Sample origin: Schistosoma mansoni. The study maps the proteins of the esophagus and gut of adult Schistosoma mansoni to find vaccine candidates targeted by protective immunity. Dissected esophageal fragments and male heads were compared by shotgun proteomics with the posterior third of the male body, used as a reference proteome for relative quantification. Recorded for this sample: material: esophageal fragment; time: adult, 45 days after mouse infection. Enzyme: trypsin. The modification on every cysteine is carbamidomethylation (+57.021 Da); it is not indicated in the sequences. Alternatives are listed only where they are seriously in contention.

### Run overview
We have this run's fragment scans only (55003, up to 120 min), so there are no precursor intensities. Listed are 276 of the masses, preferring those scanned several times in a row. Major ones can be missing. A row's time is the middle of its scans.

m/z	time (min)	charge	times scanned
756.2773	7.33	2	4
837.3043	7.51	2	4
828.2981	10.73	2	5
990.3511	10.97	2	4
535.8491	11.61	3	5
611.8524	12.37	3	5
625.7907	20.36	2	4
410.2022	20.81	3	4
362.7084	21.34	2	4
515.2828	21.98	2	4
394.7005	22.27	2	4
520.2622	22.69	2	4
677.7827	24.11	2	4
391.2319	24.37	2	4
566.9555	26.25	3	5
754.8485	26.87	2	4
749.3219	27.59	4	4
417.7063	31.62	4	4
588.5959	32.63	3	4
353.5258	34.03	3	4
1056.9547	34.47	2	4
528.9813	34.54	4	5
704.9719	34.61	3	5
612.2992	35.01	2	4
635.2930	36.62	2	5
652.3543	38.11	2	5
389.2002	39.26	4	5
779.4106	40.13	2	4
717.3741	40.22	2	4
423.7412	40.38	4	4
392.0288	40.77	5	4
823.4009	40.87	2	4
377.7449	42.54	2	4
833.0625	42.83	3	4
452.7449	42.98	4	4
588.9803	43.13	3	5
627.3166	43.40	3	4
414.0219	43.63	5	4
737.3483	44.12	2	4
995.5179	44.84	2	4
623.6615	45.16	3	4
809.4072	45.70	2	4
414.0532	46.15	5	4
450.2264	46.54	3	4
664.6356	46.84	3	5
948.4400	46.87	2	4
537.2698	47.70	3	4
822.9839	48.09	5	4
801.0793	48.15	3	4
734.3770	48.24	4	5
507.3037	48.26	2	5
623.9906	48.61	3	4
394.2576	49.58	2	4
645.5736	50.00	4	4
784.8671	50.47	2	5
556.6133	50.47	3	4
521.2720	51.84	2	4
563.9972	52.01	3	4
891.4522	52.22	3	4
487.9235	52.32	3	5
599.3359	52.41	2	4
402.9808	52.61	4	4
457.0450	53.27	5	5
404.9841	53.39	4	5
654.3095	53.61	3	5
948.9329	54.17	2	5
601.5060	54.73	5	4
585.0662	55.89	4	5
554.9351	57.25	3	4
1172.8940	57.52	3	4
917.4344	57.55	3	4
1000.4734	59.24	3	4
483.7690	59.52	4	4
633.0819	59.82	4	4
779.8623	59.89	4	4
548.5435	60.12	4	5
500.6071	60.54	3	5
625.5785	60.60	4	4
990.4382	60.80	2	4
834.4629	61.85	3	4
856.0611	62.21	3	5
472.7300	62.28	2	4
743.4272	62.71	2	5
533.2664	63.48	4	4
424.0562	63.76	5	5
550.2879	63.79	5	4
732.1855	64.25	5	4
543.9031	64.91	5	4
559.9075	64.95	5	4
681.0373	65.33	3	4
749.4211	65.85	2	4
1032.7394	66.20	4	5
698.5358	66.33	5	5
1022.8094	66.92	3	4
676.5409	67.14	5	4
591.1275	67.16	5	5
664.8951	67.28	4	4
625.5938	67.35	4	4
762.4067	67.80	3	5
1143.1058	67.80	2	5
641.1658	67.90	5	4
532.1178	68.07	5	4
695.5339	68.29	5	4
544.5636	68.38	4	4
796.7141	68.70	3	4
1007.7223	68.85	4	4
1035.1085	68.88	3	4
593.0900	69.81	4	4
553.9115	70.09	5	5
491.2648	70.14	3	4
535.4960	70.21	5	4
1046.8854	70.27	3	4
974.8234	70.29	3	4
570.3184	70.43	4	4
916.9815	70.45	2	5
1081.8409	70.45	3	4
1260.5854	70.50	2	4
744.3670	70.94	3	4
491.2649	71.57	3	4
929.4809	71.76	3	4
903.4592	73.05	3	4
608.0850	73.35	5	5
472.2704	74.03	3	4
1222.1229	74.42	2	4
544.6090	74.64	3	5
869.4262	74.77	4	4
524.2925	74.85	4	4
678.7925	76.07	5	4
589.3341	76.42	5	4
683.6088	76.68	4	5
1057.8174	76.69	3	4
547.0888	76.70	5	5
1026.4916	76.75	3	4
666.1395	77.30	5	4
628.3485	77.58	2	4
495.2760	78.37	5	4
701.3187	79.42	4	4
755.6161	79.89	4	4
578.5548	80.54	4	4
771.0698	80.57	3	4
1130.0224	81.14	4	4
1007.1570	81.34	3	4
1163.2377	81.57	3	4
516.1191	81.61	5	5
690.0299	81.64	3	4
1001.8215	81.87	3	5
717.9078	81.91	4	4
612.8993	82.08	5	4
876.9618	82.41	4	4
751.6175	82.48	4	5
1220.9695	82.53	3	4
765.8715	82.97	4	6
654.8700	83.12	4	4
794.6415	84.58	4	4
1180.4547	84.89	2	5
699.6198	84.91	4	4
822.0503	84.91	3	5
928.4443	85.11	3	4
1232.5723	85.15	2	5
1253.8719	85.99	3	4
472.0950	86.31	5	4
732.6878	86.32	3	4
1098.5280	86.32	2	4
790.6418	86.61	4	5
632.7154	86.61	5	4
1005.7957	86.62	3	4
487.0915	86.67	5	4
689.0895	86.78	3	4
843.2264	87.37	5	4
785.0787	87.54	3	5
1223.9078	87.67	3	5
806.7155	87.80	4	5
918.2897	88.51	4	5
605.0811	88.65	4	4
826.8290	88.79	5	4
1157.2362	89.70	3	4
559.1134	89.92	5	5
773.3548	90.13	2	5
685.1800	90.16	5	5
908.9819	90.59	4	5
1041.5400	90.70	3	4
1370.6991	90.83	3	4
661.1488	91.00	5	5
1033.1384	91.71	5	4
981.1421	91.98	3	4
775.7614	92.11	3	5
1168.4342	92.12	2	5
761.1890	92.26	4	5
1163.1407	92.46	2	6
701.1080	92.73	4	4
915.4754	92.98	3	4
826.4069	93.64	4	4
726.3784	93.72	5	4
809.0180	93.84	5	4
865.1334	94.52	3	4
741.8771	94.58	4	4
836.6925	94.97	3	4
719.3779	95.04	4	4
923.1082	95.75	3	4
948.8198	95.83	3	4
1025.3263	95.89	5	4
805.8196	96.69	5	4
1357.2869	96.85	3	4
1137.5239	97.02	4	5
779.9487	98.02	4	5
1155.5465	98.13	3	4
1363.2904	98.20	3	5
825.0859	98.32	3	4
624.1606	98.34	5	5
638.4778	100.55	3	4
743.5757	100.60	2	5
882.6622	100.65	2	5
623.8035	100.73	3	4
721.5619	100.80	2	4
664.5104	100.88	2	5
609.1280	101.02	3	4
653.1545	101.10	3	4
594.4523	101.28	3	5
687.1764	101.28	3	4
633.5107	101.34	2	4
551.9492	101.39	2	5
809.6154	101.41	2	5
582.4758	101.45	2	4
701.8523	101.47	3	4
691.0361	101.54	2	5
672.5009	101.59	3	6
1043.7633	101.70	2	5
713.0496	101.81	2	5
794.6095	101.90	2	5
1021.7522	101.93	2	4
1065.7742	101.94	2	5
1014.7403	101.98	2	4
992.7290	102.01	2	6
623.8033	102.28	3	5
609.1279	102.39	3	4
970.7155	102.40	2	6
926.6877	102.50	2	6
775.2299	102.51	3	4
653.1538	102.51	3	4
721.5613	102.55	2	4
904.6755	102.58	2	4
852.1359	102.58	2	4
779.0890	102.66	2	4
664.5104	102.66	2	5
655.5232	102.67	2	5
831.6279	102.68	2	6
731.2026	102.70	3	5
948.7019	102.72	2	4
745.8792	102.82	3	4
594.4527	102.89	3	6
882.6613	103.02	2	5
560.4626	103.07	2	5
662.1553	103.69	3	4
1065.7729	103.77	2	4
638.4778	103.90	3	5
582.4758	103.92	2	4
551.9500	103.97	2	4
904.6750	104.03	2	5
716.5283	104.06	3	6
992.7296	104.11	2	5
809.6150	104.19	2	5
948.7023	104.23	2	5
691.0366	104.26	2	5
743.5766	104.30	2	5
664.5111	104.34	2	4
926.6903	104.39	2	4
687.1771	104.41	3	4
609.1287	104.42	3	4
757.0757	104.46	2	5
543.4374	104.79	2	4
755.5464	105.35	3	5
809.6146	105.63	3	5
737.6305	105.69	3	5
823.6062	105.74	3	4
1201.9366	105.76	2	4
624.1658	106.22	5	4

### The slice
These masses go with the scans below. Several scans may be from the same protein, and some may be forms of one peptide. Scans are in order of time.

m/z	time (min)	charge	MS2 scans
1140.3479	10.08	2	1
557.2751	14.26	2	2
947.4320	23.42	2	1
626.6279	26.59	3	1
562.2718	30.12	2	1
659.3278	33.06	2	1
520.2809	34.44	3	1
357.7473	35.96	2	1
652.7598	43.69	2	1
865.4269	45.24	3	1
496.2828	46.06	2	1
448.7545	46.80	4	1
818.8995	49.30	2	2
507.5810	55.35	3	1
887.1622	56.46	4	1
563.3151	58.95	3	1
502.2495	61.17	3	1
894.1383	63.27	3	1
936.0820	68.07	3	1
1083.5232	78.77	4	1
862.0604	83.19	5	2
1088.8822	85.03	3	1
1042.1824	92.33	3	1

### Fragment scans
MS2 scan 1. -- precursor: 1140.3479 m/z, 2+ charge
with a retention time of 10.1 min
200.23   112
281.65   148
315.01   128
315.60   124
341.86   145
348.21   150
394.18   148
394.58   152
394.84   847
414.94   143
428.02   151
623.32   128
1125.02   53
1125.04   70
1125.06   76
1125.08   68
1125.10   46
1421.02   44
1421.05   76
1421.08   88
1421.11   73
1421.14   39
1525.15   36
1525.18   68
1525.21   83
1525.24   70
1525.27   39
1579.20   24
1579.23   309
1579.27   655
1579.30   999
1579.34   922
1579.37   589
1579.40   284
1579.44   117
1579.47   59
Annotated peaks: none made
Peptide matches: unknown

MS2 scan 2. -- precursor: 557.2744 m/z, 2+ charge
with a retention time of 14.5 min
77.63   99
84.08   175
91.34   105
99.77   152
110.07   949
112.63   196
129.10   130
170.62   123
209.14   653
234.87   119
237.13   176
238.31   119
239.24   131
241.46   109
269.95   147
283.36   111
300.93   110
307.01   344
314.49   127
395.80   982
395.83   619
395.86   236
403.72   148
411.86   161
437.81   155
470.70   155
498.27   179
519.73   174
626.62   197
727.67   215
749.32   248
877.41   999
Annotated peaks: none made
Peptide matches: unknown

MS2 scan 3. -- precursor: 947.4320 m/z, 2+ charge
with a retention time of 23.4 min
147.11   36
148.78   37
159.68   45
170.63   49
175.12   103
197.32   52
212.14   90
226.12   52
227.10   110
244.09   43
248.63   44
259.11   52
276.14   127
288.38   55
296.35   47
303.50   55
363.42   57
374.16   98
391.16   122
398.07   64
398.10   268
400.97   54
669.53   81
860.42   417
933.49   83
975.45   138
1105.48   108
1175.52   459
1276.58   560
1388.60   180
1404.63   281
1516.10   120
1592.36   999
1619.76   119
Annotated peaks:
  175.12 y1
  860.42 y8
  975.45 y9
  1175.52 y11
  1276.58 y12
  1404.63 y13
  276.14 b2
  391.16 b3
  1105.48 b10
  212.14 b2-CH4SO
  259.11 b2-NH3
  1388.60 b13-NH3
  244.09 int(NE)
Peptide matches: {"M[+15.9949]KDVQTAEDAQTAANER": "confident"}
From: Sorting nexin (A0A5K4E8I5)

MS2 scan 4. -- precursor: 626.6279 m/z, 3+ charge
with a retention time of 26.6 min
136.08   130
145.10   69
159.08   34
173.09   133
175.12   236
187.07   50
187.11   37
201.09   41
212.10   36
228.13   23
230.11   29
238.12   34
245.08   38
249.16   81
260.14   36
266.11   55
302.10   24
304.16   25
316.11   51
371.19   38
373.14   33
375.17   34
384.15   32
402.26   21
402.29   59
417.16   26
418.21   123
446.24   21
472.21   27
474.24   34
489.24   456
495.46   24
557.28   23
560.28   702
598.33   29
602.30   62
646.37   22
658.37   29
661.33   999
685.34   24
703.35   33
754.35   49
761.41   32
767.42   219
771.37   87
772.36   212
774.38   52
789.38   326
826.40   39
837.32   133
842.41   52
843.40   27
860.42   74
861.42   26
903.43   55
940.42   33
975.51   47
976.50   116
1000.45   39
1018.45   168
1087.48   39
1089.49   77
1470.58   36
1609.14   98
Compared with scan 3, this peptide measures about 15.99 Da lighter. Shared peaks include that scan's y1 and y8. Shifted by that mass: scan 3's b2 to 260.14, b3 to 375.17, b10 to 1089.49.
Annotated peaks:
  175.12 y1
  304.16 y2
  418.21 y3
  489.24 y4
  560.28 y5
  661.33 y6
  789.38 y7
  860.42 y8
  260.14 b2
  375.17 b3
  474.24 b4
  602.30 b5
  703.35 b6
  774.38 b7
  903.43 b8
  1018.45 b9
  1089.49 b10
  472.21 y4-NH3
  771.37 y7-H2O
  772.36 y7-NH3
  842.41 y8-H2O
  843.40 y8-NH3
  685.34 b6-H2O
  1000.45 b9-H2O
  446.24 a4
  145.10 int(TA-CO)
  159.08 int(DA-CO)
  173.09 int(TA)
  187.07 int(DA)
  201.09 int(AE)
  212.10 int(QT-H2O)
  228.13 int(VQ)
  230.11 int(QT)
  245.08 int(ED)
  316.11 int(AED)
  417.16 int(TAED)
Peptide matches: {"MKDVQTAEDAQTAANER": "confident"}
From: Sorting nexin (A0A5K4E8I5)

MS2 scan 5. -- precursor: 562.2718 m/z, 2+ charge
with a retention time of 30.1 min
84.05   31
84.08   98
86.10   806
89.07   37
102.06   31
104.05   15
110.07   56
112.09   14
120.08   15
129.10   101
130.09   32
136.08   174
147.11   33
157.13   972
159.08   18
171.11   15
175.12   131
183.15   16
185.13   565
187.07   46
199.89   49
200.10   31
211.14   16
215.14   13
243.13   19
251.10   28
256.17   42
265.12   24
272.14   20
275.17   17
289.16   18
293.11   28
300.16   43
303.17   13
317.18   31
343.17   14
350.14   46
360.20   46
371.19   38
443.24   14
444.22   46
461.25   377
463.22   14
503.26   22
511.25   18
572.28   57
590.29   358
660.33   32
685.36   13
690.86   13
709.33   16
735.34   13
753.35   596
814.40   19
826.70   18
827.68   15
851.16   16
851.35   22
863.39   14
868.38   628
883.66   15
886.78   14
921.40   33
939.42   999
Annotated peaks:
  175.12 y1
  289.16 y2
  360.20 y3
  461.25 y4
  590.29 y5
  753.35 y6
  868.38 y7
  939.42 y8
  185.13 b2
  256.17 b3
  371.19 b4
  272.14 y2-NH3
  343.17 y3-NH3
  443.24 y4-H2O
  444.22 y4-NH3
  572.28 y5-H2O
  735.34 y6-H2O
  851.35 y7-NH3
  921.40 y8-H2O
  157.13 a2
  159.08 int(AD-CO)
  187.07 int(AD)
  265.12 int(YE-CO)
  293.11 int(YE)
  300.16 int(LAD)
  350.14 int(ADY)
  463.22 int(LADY)
  84.05 Imm-E-H2O
  86.10 Imm-L/I
  102.06 Imm-E
  112.09 Imm-R-NH3
  136.08 Imm-Y
Peptide matches: {"ALADYETANR": "confident"}
From: Sorting nexin (A0A5K4E8I5)

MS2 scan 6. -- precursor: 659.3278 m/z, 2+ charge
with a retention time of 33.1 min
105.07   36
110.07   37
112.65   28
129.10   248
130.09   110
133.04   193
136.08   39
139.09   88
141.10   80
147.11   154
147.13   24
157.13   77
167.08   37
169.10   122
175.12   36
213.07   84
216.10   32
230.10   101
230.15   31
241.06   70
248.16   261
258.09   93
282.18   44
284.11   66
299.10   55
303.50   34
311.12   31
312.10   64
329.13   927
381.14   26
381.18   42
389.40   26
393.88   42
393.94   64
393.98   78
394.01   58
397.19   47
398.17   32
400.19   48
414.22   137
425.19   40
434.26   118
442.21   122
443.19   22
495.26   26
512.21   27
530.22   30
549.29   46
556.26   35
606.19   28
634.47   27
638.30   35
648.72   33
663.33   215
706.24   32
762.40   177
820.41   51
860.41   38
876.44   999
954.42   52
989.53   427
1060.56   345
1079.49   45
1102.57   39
Annotated peaks:
  147.11 y1
  248.16 y2
  434.26 y4
  549.29 y5
  663.33 y6
  762.40 y7
  876.44 y8
  989.53 y9
  1060.56 y10
  258.09 b2
  329.13 b3
  442.21 b4
  556.26 b5
  129.10 y1-H2O
  130.09 y1-NH3
  230.15 y2-H2O
  311.12 b3-H2O
  638.30 b6-NH3
  133.04 a1
  230.10 a2
  414.22 a4
  141.10 int(PA-CO)
  169.10 int(PA)
  282.18 int(PAI)
  443.19 int(NVND)
Peptide matches: {"CPAINVNDSVTK": "confident"}
From: Adenosylhomocysteinase (G4LX03)

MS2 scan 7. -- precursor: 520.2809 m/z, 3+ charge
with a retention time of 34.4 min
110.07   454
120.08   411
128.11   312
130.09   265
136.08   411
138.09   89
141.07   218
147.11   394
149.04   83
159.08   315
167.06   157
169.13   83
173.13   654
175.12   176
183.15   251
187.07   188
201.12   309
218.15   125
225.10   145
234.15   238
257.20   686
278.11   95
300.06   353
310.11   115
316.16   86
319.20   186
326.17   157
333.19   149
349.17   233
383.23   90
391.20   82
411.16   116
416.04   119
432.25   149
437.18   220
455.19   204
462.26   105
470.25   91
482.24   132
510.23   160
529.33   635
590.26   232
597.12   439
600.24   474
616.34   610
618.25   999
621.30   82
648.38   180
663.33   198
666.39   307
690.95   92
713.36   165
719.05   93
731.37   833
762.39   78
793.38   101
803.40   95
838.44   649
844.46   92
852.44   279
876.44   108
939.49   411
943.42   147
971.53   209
Compared with scan 6, this peptide measures about 241.18 Da heavier. The peaks in common include that scan's y1, y6, y7 and y8.
Annotated peaks:
  147.11 y1
  663.33 y6
  762.39 y7
  876.44 y8
  130.09 y1-NH3
  971.53 y9-H2O
  482.24 b4-NH3
  333.19 b6-H2O^2+
Peptide matches: {"LKCPAINVNDSVTK": "probable"}
From: Adenosylhomocysteinase (G4LX03)

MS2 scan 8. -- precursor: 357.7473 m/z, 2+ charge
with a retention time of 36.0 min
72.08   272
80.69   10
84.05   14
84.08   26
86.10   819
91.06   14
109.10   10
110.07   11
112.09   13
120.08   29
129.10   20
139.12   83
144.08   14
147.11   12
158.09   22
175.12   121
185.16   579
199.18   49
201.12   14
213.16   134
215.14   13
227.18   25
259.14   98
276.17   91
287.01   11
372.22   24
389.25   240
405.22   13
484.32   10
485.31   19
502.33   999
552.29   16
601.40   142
Annotated peaks:
  147.11 y1
  502.33 y5
  601.40 y6
  213.16 b2
  129.10 y1-H2O
  201.12 y2-NH3
  485.31 y5-NH3
  185.16 a2
  72.08 Imm-V
  84.08 Imm-K-NH3
  86.10 Imm-L/I
Peptide matches: {"LVGKVAK": "likely"}
From: Proteasome activator PA28-gamma (PA28-gamma, C1LZ83), if the peptide is right

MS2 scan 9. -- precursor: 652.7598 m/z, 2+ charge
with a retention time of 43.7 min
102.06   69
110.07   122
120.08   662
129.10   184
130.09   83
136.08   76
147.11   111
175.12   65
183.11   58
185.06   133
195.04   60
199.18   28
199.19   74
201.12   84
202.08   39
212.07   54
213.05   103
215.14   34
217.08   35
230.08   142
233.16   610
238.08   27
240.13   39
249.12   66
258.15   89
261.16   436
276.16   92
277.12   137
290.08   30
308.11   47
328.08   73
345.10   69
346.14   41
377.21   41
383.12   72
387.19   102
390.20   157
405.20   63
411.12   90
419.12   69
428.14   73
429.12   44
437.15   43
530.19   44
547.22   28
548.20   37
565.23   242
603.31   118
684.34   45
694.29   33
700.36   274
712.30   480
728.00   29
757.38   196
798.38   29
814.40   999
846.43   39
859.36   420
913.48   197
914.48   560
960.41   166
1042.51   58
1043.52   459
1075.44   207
Annotated peaks:
  147.11 y1
  276.16 y2
  405.20 y3
  565.23 y4
  712.30 y5
  859.36 y6
  960.41 y7
  1075.44 y8
  230.08 b2
  345.10 b3
  129.10 y1-H2O
  130.09 y1-NH3
  258.15 y2-H2O
  387.19 y3-H2O
  547.22 y4-H2O
  548.20 y4-NH3
  694.29 y5-H2O
  212.07 b2-H2O
  213.05 b2-NH3
  328.08 b3-NH3
  428.14 b4-H2O
  429.12 b4-NH3
  202.08 a2
  419.12 int(CEE)
  437.15 int(FCE)
  102.06 Imm-E
  120.08 Imm-F
Peptide matches: {"DNDTFFCEEK": "confident"}
From: Sorting nexin (A0A5K4E8I5)
Likely co-fragmented peptide: LFEVGGPPETTR (2+), giving y1 175.12, b2 261.16, y3 377.21, b3 390.20, b6 603.31, b7 700.36, y7 757.38, y8 814.40, y9 913.48, y10 1042.51

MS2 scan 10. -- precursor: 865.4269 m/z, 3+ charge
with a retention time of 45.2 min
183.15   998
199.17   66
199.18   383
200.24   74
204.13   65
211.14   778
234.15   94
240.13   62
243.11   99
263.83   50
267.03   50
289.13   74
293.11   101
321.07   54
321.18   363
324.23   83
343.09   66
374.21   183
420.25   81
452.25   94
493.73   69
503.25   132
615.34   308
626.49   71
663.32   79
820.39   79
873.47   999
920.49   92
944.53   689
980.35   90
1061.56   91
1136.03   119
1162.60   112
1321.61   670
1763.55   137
Annotated peaks:
  234.15 y2
  321.18 y3
  420.25 y4
  663.32 y6
  873.47 y8
  1321.61 y11
  1136.03 y20^2+
  211.14 b2
  324.23 b3
  183.15 a2
  243.11 int(QN)
  289.13 int(CK)
  293.11 int(YE)
  321.07 int(CC)
  374.21 int(PIY)
  503.25 int(PIYE)
Peptide matches: {"IPIYEASSQNGICCKPLNEVSSK": "probable"}
From: NudC domain-containing protein 1 (A0A3Q0KD39)

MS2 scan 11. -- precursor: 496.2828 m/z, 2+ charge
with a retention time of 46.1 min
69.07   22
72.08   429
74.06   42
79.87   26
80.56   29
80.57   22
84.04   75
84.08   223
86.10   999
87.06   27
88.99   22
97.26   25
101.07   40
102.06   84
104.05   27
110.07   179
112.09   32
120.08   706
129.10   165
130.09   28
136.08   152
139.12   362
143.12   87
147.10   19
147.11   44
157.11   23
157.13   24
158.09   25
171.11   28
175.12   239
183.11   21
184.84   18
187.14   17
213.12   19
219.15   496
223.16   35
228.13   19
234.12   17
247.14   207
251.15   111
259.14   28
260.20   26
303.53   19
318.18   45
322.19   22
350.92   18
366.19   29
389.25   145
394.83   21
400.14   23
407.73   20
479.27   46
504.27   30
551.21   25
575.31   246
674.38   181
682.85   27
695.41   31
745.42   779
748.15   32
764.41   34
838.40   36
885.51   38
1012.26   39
Annotated peaks:
  175.12 y1
  389.25 y3
  504.27 y4
  575.31 y5
  674.38 y6
  745.42 y7
  247.14 b2
  318.18 b3
  157.11 y1-H2O
  158.09 y1-NH3
  259.14 y2-NH3
  219.15 a2
  143.12 int(VA-CO)
  171.11 int(VA)
  72.08 Imm-V
  74.06 Imm-T
  86.10 Imm-L/I
  112.09 Imm-R-NH3
  120.08 Imm-F
Peptide matches: {"FVAVADLTR": "confident"}
From: NudC domain-containing protein 1 (A0A3Q0KD39)

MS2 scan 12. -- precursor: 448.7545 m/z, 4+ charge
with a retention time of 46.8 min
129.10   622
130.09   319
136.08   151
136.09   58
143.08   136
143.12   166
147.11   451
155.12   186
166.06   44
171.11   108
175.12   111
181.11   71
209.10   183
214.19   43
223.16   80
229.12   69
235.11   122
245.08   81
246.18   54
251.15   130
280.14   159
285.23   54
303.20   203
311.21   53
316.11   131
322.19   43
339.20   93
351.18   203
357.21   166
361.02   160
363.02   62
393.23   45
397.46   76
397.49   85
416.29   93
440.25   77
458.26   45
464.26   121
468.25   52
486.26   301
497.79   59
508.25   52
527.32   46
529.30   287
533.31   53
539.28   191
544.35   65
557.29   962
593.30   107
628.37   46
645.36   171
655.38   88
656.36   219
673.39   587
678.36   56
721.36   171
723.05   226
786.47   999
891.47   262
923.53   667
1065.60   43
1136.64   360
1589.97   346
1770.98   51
Annotated peaks:
  147.11 y1
  246.18 y2
  303.20 y3
  416.29 y4
  544.35 y5
  673.39 y6
  786.47 y7
  923.53 y8
  497.79 y9^2+
  1065.60 y10
  533.31 y10^2+
  1136.64 y11
  357.21 b3
  486.26 b4
  557.29 b5
  656.36 b6
  129.10 y1-H2O
  130.09 y1-NH3
  527.32 y5-NH3
  655.38 y6-H2O
  645.36 y13-NH3^2+
  339.20 b3-H2O
  468.25 b4-H2O
  539.28 b5-H2O
  214.19 a2
  458.26 a4
  529.30 a5
  628.37 a6
  143.08 int(AA)
  143.12 int(AV-CO)
  171.11 int(AV)
  181.11 int(AH-CO)
  209.10 int(AH)
  223.16 int(HL-CO)
  229.12 int(LD)
  245.08 int(DE)
  251.15 int(HL)
  280.14 int(AAH)
  316.11 int(DEA)
  322.19 int(AHL)
  351.18 int(AAAH)
  393.23 int(AAHL)
  508.25 int(HLEQ)
Peptide matches: {"KLDEAVAAAHLEQLGVK": "confident"}
From: Adenosylhomocysteinase (G4LX03)

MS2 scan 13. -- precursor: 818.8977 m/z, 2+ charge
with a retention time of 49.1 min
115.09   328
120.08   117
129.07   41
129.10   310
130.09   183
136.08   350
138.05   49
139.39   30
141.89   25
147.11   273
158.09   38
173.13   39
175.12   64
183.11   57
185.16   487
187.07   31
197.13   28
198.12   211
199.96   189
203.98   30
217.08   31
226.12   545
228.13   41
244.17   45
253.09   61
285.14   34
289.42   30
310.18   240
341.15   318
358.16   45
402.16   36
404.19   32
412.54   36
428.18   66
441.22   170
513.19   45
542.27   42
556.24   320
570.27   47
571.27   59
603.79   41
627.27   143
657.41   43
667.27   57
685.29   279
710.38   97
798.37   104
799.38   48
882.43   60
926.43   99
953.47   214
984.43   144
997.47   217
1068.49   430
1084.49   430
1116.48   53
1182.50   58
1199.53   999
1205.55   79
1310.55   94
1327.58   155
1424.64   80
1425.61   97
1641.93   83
Annotated peaks:
  147.11 y1
  310.18 y2
  441.22 y3
  556.24 y4
  685.29 y5
  798.37 y6
  926.43 y7
  997.47 y8
  1084.49 y9
  1199.53 y10
  1327.58 y11
  1424.64 y12
  129.10 y1-H2O
  130.09 y1-NH3
  667.27 y5-H2O
  1182.50 y10-NH3
  1310.55 y11-NH3
  185.16 a2
  197.13 int(VP)
  198.12 int(PQ-CO)
  226.12 int(PQ)
  341.15 int(PQD)
  358.16 int(LED)
  402.16 int(QDSA)
  428.18 int(PQDS)
  627.27 int(PQDSAQ)
  136.08 Imm-Y
Peptide matches: {"LVPQDSAQLEDMYK": "confident"}
From: Methylosome subunit pICln (A0A3Q0KCS4)

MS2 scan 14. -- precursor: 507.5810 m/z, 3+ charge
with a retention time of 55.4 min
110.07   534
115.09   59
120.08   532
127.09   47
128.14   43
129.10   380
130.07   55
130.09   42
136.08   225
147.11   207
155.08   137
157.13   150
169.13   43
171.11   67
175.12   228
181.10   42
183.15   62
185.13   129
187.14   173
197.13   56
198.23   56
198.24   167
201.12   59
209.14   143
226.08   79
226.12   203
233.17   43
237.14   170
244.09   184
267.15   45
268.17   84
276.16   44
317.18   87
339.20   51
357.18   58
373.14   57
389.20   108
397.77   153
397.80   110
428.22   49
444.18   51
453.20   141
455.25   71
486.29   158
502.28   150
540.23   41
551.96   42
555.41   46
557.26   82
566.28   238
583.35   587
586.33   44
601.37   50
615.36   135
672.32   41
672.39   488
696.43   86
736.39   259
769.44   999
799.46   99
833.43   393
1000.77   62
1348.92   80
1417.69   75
Annotated peaks:
  175.12 y1
  453.20 y3
  566.28 y4
  736.39 y6
  833.43 y7
  185.13 b2
  428.22 b4
  557.26 b5
  389.20 y3-CH4SO
  502.28 y4-CH4SO
  615.36 y5-CH4SO
  672.39 y6-CH4SO
  769.44 y7-CH4SO
  540.23 b5-NH3
  157.13 a2
Peptide matches: {"LAENEMPGLIMM[+15.9949]R": "possible", "LAENEMPGLIM[+15.9949]MR": "possible"}
Localization is not certain.
From: Adenosylhomocysteinase (G4LX03)

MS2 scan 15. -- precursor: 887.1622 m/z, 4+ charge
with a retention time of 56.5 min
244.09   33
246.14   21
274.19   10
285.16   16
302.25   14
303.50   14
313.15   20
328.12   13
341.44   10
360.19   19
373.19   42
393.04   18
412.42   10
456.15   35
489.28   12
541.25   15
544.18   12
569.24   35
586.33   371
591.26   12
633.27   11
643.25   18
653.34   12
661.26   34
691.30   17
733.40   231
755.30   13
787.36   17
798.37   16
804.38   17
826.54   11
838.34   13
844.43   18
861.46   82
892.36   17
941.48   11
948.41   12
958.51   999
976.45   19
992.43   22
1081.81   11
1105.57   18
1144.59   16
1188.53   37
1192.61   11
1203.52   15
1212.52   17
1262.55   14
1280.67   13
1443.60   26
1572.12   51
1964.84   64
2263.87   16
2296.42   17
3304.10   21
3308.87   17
Annotated peaks:
  274.19 y2
  489.28 y4
  586.33 y5
  733.40 y6
  861.46 y7
  958.51 y8
  1105.57 y9
  1192.61 y10
  456.15 b3
  569.24 b4
  755.30 b6
  892.36 b7
  948.41 b16^2+
  285.16 y5-NH3^2+
  844.43 y7-NH3
  941.48 y8-NH3
  691.30 b6-CH4SO
  1262.55 b11-H2O
  1964.84 b17-H2O
  541.25 a4
  313.15 int(PSQ)
  373.19 int(FPQ)
Peptide matches: {"[+42.0106]-M[+15.9949]EHIGEHSTSIYHDTVSIGGGSSFPQFPSQVR": "probable"}
From: Sorting nexin (A0A5K4E8I5)

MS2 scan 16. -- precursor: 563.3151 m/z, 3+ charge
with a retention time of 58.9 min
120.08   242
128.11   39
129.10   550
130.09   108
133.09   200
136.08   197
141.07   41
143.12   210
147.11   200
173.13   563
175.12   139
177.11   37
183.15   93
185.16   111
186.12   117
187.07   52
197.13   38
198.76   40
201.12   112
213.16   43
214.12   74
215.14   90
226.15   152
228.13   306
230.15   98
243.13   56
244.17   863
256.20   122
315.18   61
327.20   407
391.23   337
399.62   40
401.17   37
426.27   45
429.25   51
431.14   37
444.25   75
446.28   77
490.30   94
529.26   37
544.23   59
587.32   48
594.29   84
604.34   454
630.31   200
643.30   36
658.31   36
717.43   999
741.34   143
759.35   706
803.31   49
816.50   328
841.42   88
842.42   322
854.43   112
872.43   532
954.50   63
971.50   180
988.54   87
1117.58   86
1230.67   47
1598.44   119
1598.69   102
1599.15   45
Annotated peaks:
  147.11 y1
  244.17 y2
  391.23 y3
  490.30 y4
  604.34 y5
  717.43 y6
  816.50 y7
  230.15 b2
  444.25 b4
  630.31 b6
  759.35 b7
  872.43 b8
  971.50 b9
  129.10 y1-H2O
  130.09 y1-NH3
  226.15 y2-H2O
  587.32 y5-NH3
  741.34 b7-H2O
  854.43 b8-H2O
  185.16 int(LV-CO)
  186.12 int(NV-CO)
  187.07 int(GE)
  213.16 int(LV)
  214.12 int(NV)
  215.14 int(EL-CO)
  228.13 int(LN)
  243.13 int(EL)
  327.20 int(VLN)
  401.17 int(VDGE)
  426.27 int(VLNV)
  431.14 int(DGEE)
  120.08 Imm-F
Peptide matches: {"TKVDGEELVLNVFPK": "confident"}
From: Proteasome activator PA28-gamma (PA28-gamma, C1LZ83)

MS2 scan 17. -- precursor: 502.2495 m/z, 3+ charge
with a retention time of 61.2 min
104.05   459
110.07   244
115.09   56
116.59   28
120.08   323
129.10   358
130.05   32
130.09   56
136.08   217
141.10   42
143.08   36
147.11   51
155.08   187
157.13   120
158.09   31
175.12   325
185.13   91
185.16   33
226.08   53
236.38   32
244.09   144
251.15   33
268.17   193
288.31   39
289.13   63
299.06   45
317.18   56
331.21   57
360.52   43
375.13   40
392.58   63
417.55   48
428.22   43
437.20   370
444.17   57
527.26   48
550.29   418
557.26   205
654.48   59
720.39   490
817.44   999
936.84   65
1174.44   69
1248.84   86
Annotated peaks:
  175.12 y1
  437.20 y3
  550.29 y4
  720.39 y6
  817.44 y7
  185.13 b2
  428.22 b4
  557.26 b5
  158.09 y1-NH3
  289.13 y2-NH3
  157.13 a2
  155.08 int(PG)
  226.08 int(EN-H2O)
  244.09 int(EN)
  268.17 int(PGL)
  444.17 int(AENE)
  104.05 Imm-M
Peptide matches: {"LAENEMPGLIMMR": "confident"}
From: Adenosylhomocysteinase (G4LX03)

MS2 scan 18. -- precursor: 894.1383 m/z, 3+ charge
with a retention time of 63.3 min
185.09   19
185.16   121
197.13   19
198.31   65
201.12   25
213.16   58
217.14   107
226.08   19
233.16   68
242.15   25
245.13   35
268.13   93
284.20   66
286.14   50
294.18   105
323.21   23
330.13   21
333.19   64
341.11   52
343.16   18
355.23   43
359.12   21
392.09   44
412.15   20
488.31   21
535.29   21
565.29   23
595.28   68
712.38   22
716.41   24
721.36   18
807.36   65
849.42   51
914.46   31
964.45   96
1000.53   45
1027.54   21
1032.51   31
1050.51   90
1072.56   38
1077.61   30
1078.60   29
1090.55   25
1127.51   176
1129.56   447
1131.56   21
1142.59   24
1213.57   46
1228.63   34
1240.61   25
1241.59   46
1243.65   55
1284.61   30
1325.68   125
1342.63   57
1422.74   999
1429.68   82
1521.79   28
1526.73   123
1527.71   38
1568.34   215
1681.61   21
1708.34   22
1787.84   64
Annotated peaks:
  333.19 y3
  595.28 y5
  807.36 y7
  1032.51 y9
  1129.56 y10
  565.29 y10^2+
  1228.63 y11
  1325.68 y12
  1422.74 y13
  1521.79 y14
  213.16 b2
  185.16 a2
  197.13 int(VP)
  242.15 int(AGL)
  284.20 int(GLI)
  294.18 int(VPP)
  323.21 int(PPK)
  341.11 int(END-H2O)
  343.16 int(VEN)
  355.23 int(AGLI)
  359.12 int(END)
  535.29 int(PPKPD)
Peptide matches: {"LVENDAYAGLIVPPVPPKPDFDASR": "probable"}
From: Sorting nexin (A0A5K4E8I5)

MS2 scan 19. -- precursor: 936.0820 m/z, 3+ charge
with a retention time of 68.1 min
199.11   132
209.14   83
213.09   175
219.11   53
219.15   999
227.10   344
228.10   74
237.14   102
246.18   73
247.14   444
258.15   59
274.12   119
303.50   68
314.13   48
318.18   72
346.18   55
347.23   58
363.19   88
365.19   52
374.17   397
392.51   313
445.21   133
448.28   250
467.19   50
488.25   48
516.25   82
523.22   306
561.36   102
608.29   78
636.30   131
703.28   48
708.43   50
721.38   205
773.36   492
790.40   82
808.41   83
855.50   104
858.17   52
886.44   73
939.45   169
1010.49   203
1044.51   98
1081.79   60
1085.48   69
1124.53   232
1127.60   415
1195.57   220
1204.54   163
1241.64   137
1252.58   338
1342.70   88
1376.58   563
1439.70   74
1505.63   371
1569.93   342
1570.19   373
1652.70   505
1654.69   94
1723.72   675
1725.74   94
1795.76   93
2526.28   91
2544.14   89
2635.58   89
Annotated peaks:
  363.19 y3
  523.22 y4
  636.30 y5
  773.36 y6
  886.44 y7
  1044.51 y9
  1204.54 y10
  1376.58 y12
  1505.63 y13
  1652.70 y14
  1723.72 y15
  247.14 b2
  318.18 b3
  258.15 y2-H2O
  219.15 a2
  199.11 int(PE-CO)
  219.11 int(FA)
  227.10 int(PE)
  274.12 int(IC)
  374.17 int(FPE)
  445.21 int(PEFA)
  516.25 int(PEFAA)
Peptide matches: {"FVASSFPEFAAFEGDCSALHICSEK": "probable"}
From: NudC domain-containing protein 1 (A0A3Q0KD39)
Likely co-fragmented peptide: HVGAGWLSMANAGPDTNGSQFFITTVK (3+), giving b2 237.14, y2 246.18, y3 347.23, b4 365.19, y4 448.28, y5 561.36, b6 608.29, y6 708.43, b7 721.38, b8 808.41, y7 855.50, b9 939.45, b10 1010.49, b11 1124.53, y10 1127.60, b12 1195.57, y11 1241.64, b13 1252.58, y12 1342.70

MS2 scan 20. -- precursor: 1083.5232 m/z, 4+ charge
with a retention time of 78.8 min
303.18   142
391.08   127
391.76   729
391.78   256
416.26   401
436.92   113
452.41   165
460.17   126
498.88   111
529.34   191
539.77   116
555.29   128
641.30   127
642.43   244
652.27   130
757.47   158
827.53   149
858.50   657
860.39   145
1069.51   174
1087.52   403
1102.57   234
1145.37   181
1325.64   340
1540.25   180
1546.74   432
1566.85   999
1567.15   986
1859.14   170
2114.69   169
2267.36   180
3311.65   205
Annotated peaks:
  303.18 y2
  416.26 y3
  529.34 y4
  642.43 y5
  858.50 y7
  1102.57 y9
  1546.74 y13
  1087.52 b10
  1069.51 b10-H2O
  460.17 int(QSDE)
  555.29 int(PPFNV)
Peptide matches: {"VQSDEKADLTPEPPFNVGQLEEVDFPMSEDETDLLLQR": "possible"}
From: NudC domain-containing protein 1 (A0A3Q0KD39), if the peptide is right

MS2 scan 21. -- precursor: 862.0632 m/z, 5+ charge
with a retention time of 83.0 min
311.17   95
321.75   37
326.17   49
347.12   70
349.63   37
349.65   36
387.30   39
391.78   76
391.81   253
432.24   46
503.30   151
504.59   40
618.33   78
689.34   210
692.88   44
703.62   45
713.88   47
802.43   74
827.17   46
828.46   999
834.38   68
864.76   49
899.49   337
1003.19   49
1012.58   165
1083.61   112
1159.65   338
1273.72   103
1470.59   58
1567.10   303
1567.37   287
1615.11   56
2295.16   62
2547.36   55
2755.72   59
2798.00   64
Annotated peaks: none made
Peptide matches: unknown
Part of the spectrum fits: AGVVECAFVESDVTECEFFSTPLALGAEGVEK (4+), giving y4 432.24, y7 689.34, y8 802.43, b8 834.38, y11 1083.61

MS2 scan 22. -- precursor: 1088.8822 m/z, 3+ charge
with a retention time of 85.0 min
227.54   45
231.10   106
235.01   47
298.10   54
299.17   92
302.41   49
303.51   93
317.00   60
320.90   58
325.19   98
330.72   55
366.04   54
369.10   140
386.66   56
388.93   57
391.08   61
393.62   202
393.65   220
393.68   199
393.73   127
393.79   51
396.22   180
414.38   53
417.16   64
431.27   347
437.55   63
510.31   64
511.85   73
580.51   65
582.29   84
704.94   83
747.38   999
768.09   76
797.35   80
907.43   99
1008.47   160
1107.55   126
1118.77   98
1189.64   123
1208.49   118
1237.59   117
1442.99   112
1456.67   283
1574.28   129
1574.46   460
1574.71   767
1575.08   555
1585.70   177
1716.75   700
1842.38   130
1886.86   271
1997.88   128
Annotated peaks:
  431.27 y4
  907.43 y8
  1008.47 y9
  1107.55 y10
  1456.67 y13
  1585.70 y14
  1716.75 y15
  1886.86 y17
  1997.88 y18-NH3
  1574.28 y29-H2O^2+
  299.17 int(INA)
  325.19 int(PIN)
  396.22 int(PINA)
  417.16 int(TEAD)
Peptide matches: {"VLITEADPINALQAVMEGYEVTTMEDGAKR": "probable"}
From: Adenosylhomocysteinase (G4LX03)

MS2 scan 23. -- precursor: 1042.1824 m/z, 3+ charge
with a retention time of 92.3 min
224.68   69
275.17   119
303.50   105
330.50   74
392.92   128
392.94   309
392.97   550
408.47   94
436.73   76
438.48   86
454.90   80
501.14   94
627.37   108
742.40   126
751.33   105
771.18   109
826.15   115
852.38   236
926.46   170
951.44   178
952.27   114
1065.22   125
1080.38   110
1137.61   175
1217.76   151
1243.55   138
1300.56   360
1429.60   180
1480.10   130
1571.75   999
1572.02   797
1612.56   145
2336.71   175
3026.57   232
Annotated peaks:
  275.17 y3
  751.33 y7
  852.38 y8
  951.44 y9
  1243.55 y11
  1300.56 y12
  1429.60 y13
  627.37 b6
  742.40 b7
  1137.61 b11
Peptide matches: {"VLITEADPINALQAVM[+15.9949]EGYEVTTMEDGAK": "probable"}
From: Adenosylhomocysteinase (G4LX03)

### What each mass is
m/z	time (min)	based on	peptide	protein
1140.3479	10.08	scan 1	unknown	-
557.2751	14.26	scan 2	unknown	-
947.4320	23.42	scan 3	M[+15.9949]KDVQTAEDAQTAANER	Sorting nexin (A0A5K4E8I5)
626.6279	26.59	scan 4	MKDVQTAEDAQTAANER	Sorting nexin (A0A5K4E8I5)
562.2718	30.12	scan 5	ALADYETANR	Sorting nexin (A0A5K4E8I5)
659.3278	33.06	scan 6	CPAINVNDSVTK	Adenosylhomocysteinase (G4LX03)
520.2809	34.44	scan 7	LKCPAINVNDSVTK	Adenosylhomocysteinase (G4LX03)
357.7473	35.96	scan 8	LVGKVAK (uncertain)	PA28-gamma, if the peptide is right
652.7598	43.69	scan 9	DNDTFFCEEK	Sorting nexin (A0A5K4E8I5)
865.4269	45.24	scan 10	IPIYEASSQNGICCKPLNEVSSK	NudC domain-containing protein 1 (A0A3Q0KD39)
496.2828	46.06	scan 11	FVAVADLTR	NudC domain-containing protein 1 (A0A3Q0KD39)
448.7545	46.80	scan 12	KLDEAVAAAHLEQLGVK	Adenosylhomocysteinase (G4LX03)
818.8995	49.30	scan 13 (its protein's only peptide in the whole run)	LVPQDSAQLEDMYK	Methylosome subunit pICln (A0A3Q0KCS4) (rests on one peptide)
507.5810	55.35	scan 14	LAENEMPGLIMM[+15.9949]R (site uncertain)	Adenosylhomocysteinase (G4LX03)
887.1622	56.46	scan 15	[+42.0106]-M[+15.9949]EHIGEHSTSIYHDTVSIGGGSSFPQFPSQVR	Sorting nexin (A0A5K4E8I5)
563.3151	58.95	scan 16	TKVDGEELVLNVFPK	PA28-gamma
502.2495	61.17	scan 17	LAENEMPGLIMMR	Adenosylhomocysteinase (G4LX03)
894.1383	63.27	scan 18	LVENDAYAGLIVPPVPPKPDFDASR	Sorting nexin (A0A5K4E8I5)
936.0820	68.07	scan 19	FVASSFPEFAAFEGDCSALHICSEK	NudC domain-containing protein 1 (A0A3Q0KD39)
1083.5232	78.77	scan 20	VQSDEKADLTPEPPFNVGQLEEVDFPMSEDETDLLLQR (uncertain)	NudC domain-containing protein 1 (A0A3Q0KD39), if the peptide is right
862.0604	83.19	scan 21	unknown	-
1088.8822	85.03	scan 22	VLITEADPINALQAVMEGYEVTTMEDGAKR	Adenosylhomocysteinase (G4LX03)
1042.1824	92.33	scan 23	VLITEADPINALQAVM[+15.9949]EGYEVTTMEDGAK	Adenosylhomocysteinase (G4LX03)

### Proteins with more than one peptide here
- Scans 3, 4, 5, 9, 15 and 18: 5 peptides of Sorting nexin (A0A5K4E8I5). These scans cover residues 1-32, 93-117, 219-228, 332-341 and 350-366 of its 425 residues.
- Scans 6, 7, 12, 14, 17, 22 and 23: 6 peptides of Adenosylhomocysteinase (G4LX03). These scans cover residues 23-35, 173-186, 239-268 and 389-405 of its 432 residues.
- Scans 10, 11 and 19: 3 peptides of NudC domain-containing protein 1 (A0A3Q0KD39). These scans cover residues 26-48, 230-254 and 573-581 of its 660 residues. Scan 20 may belong here too.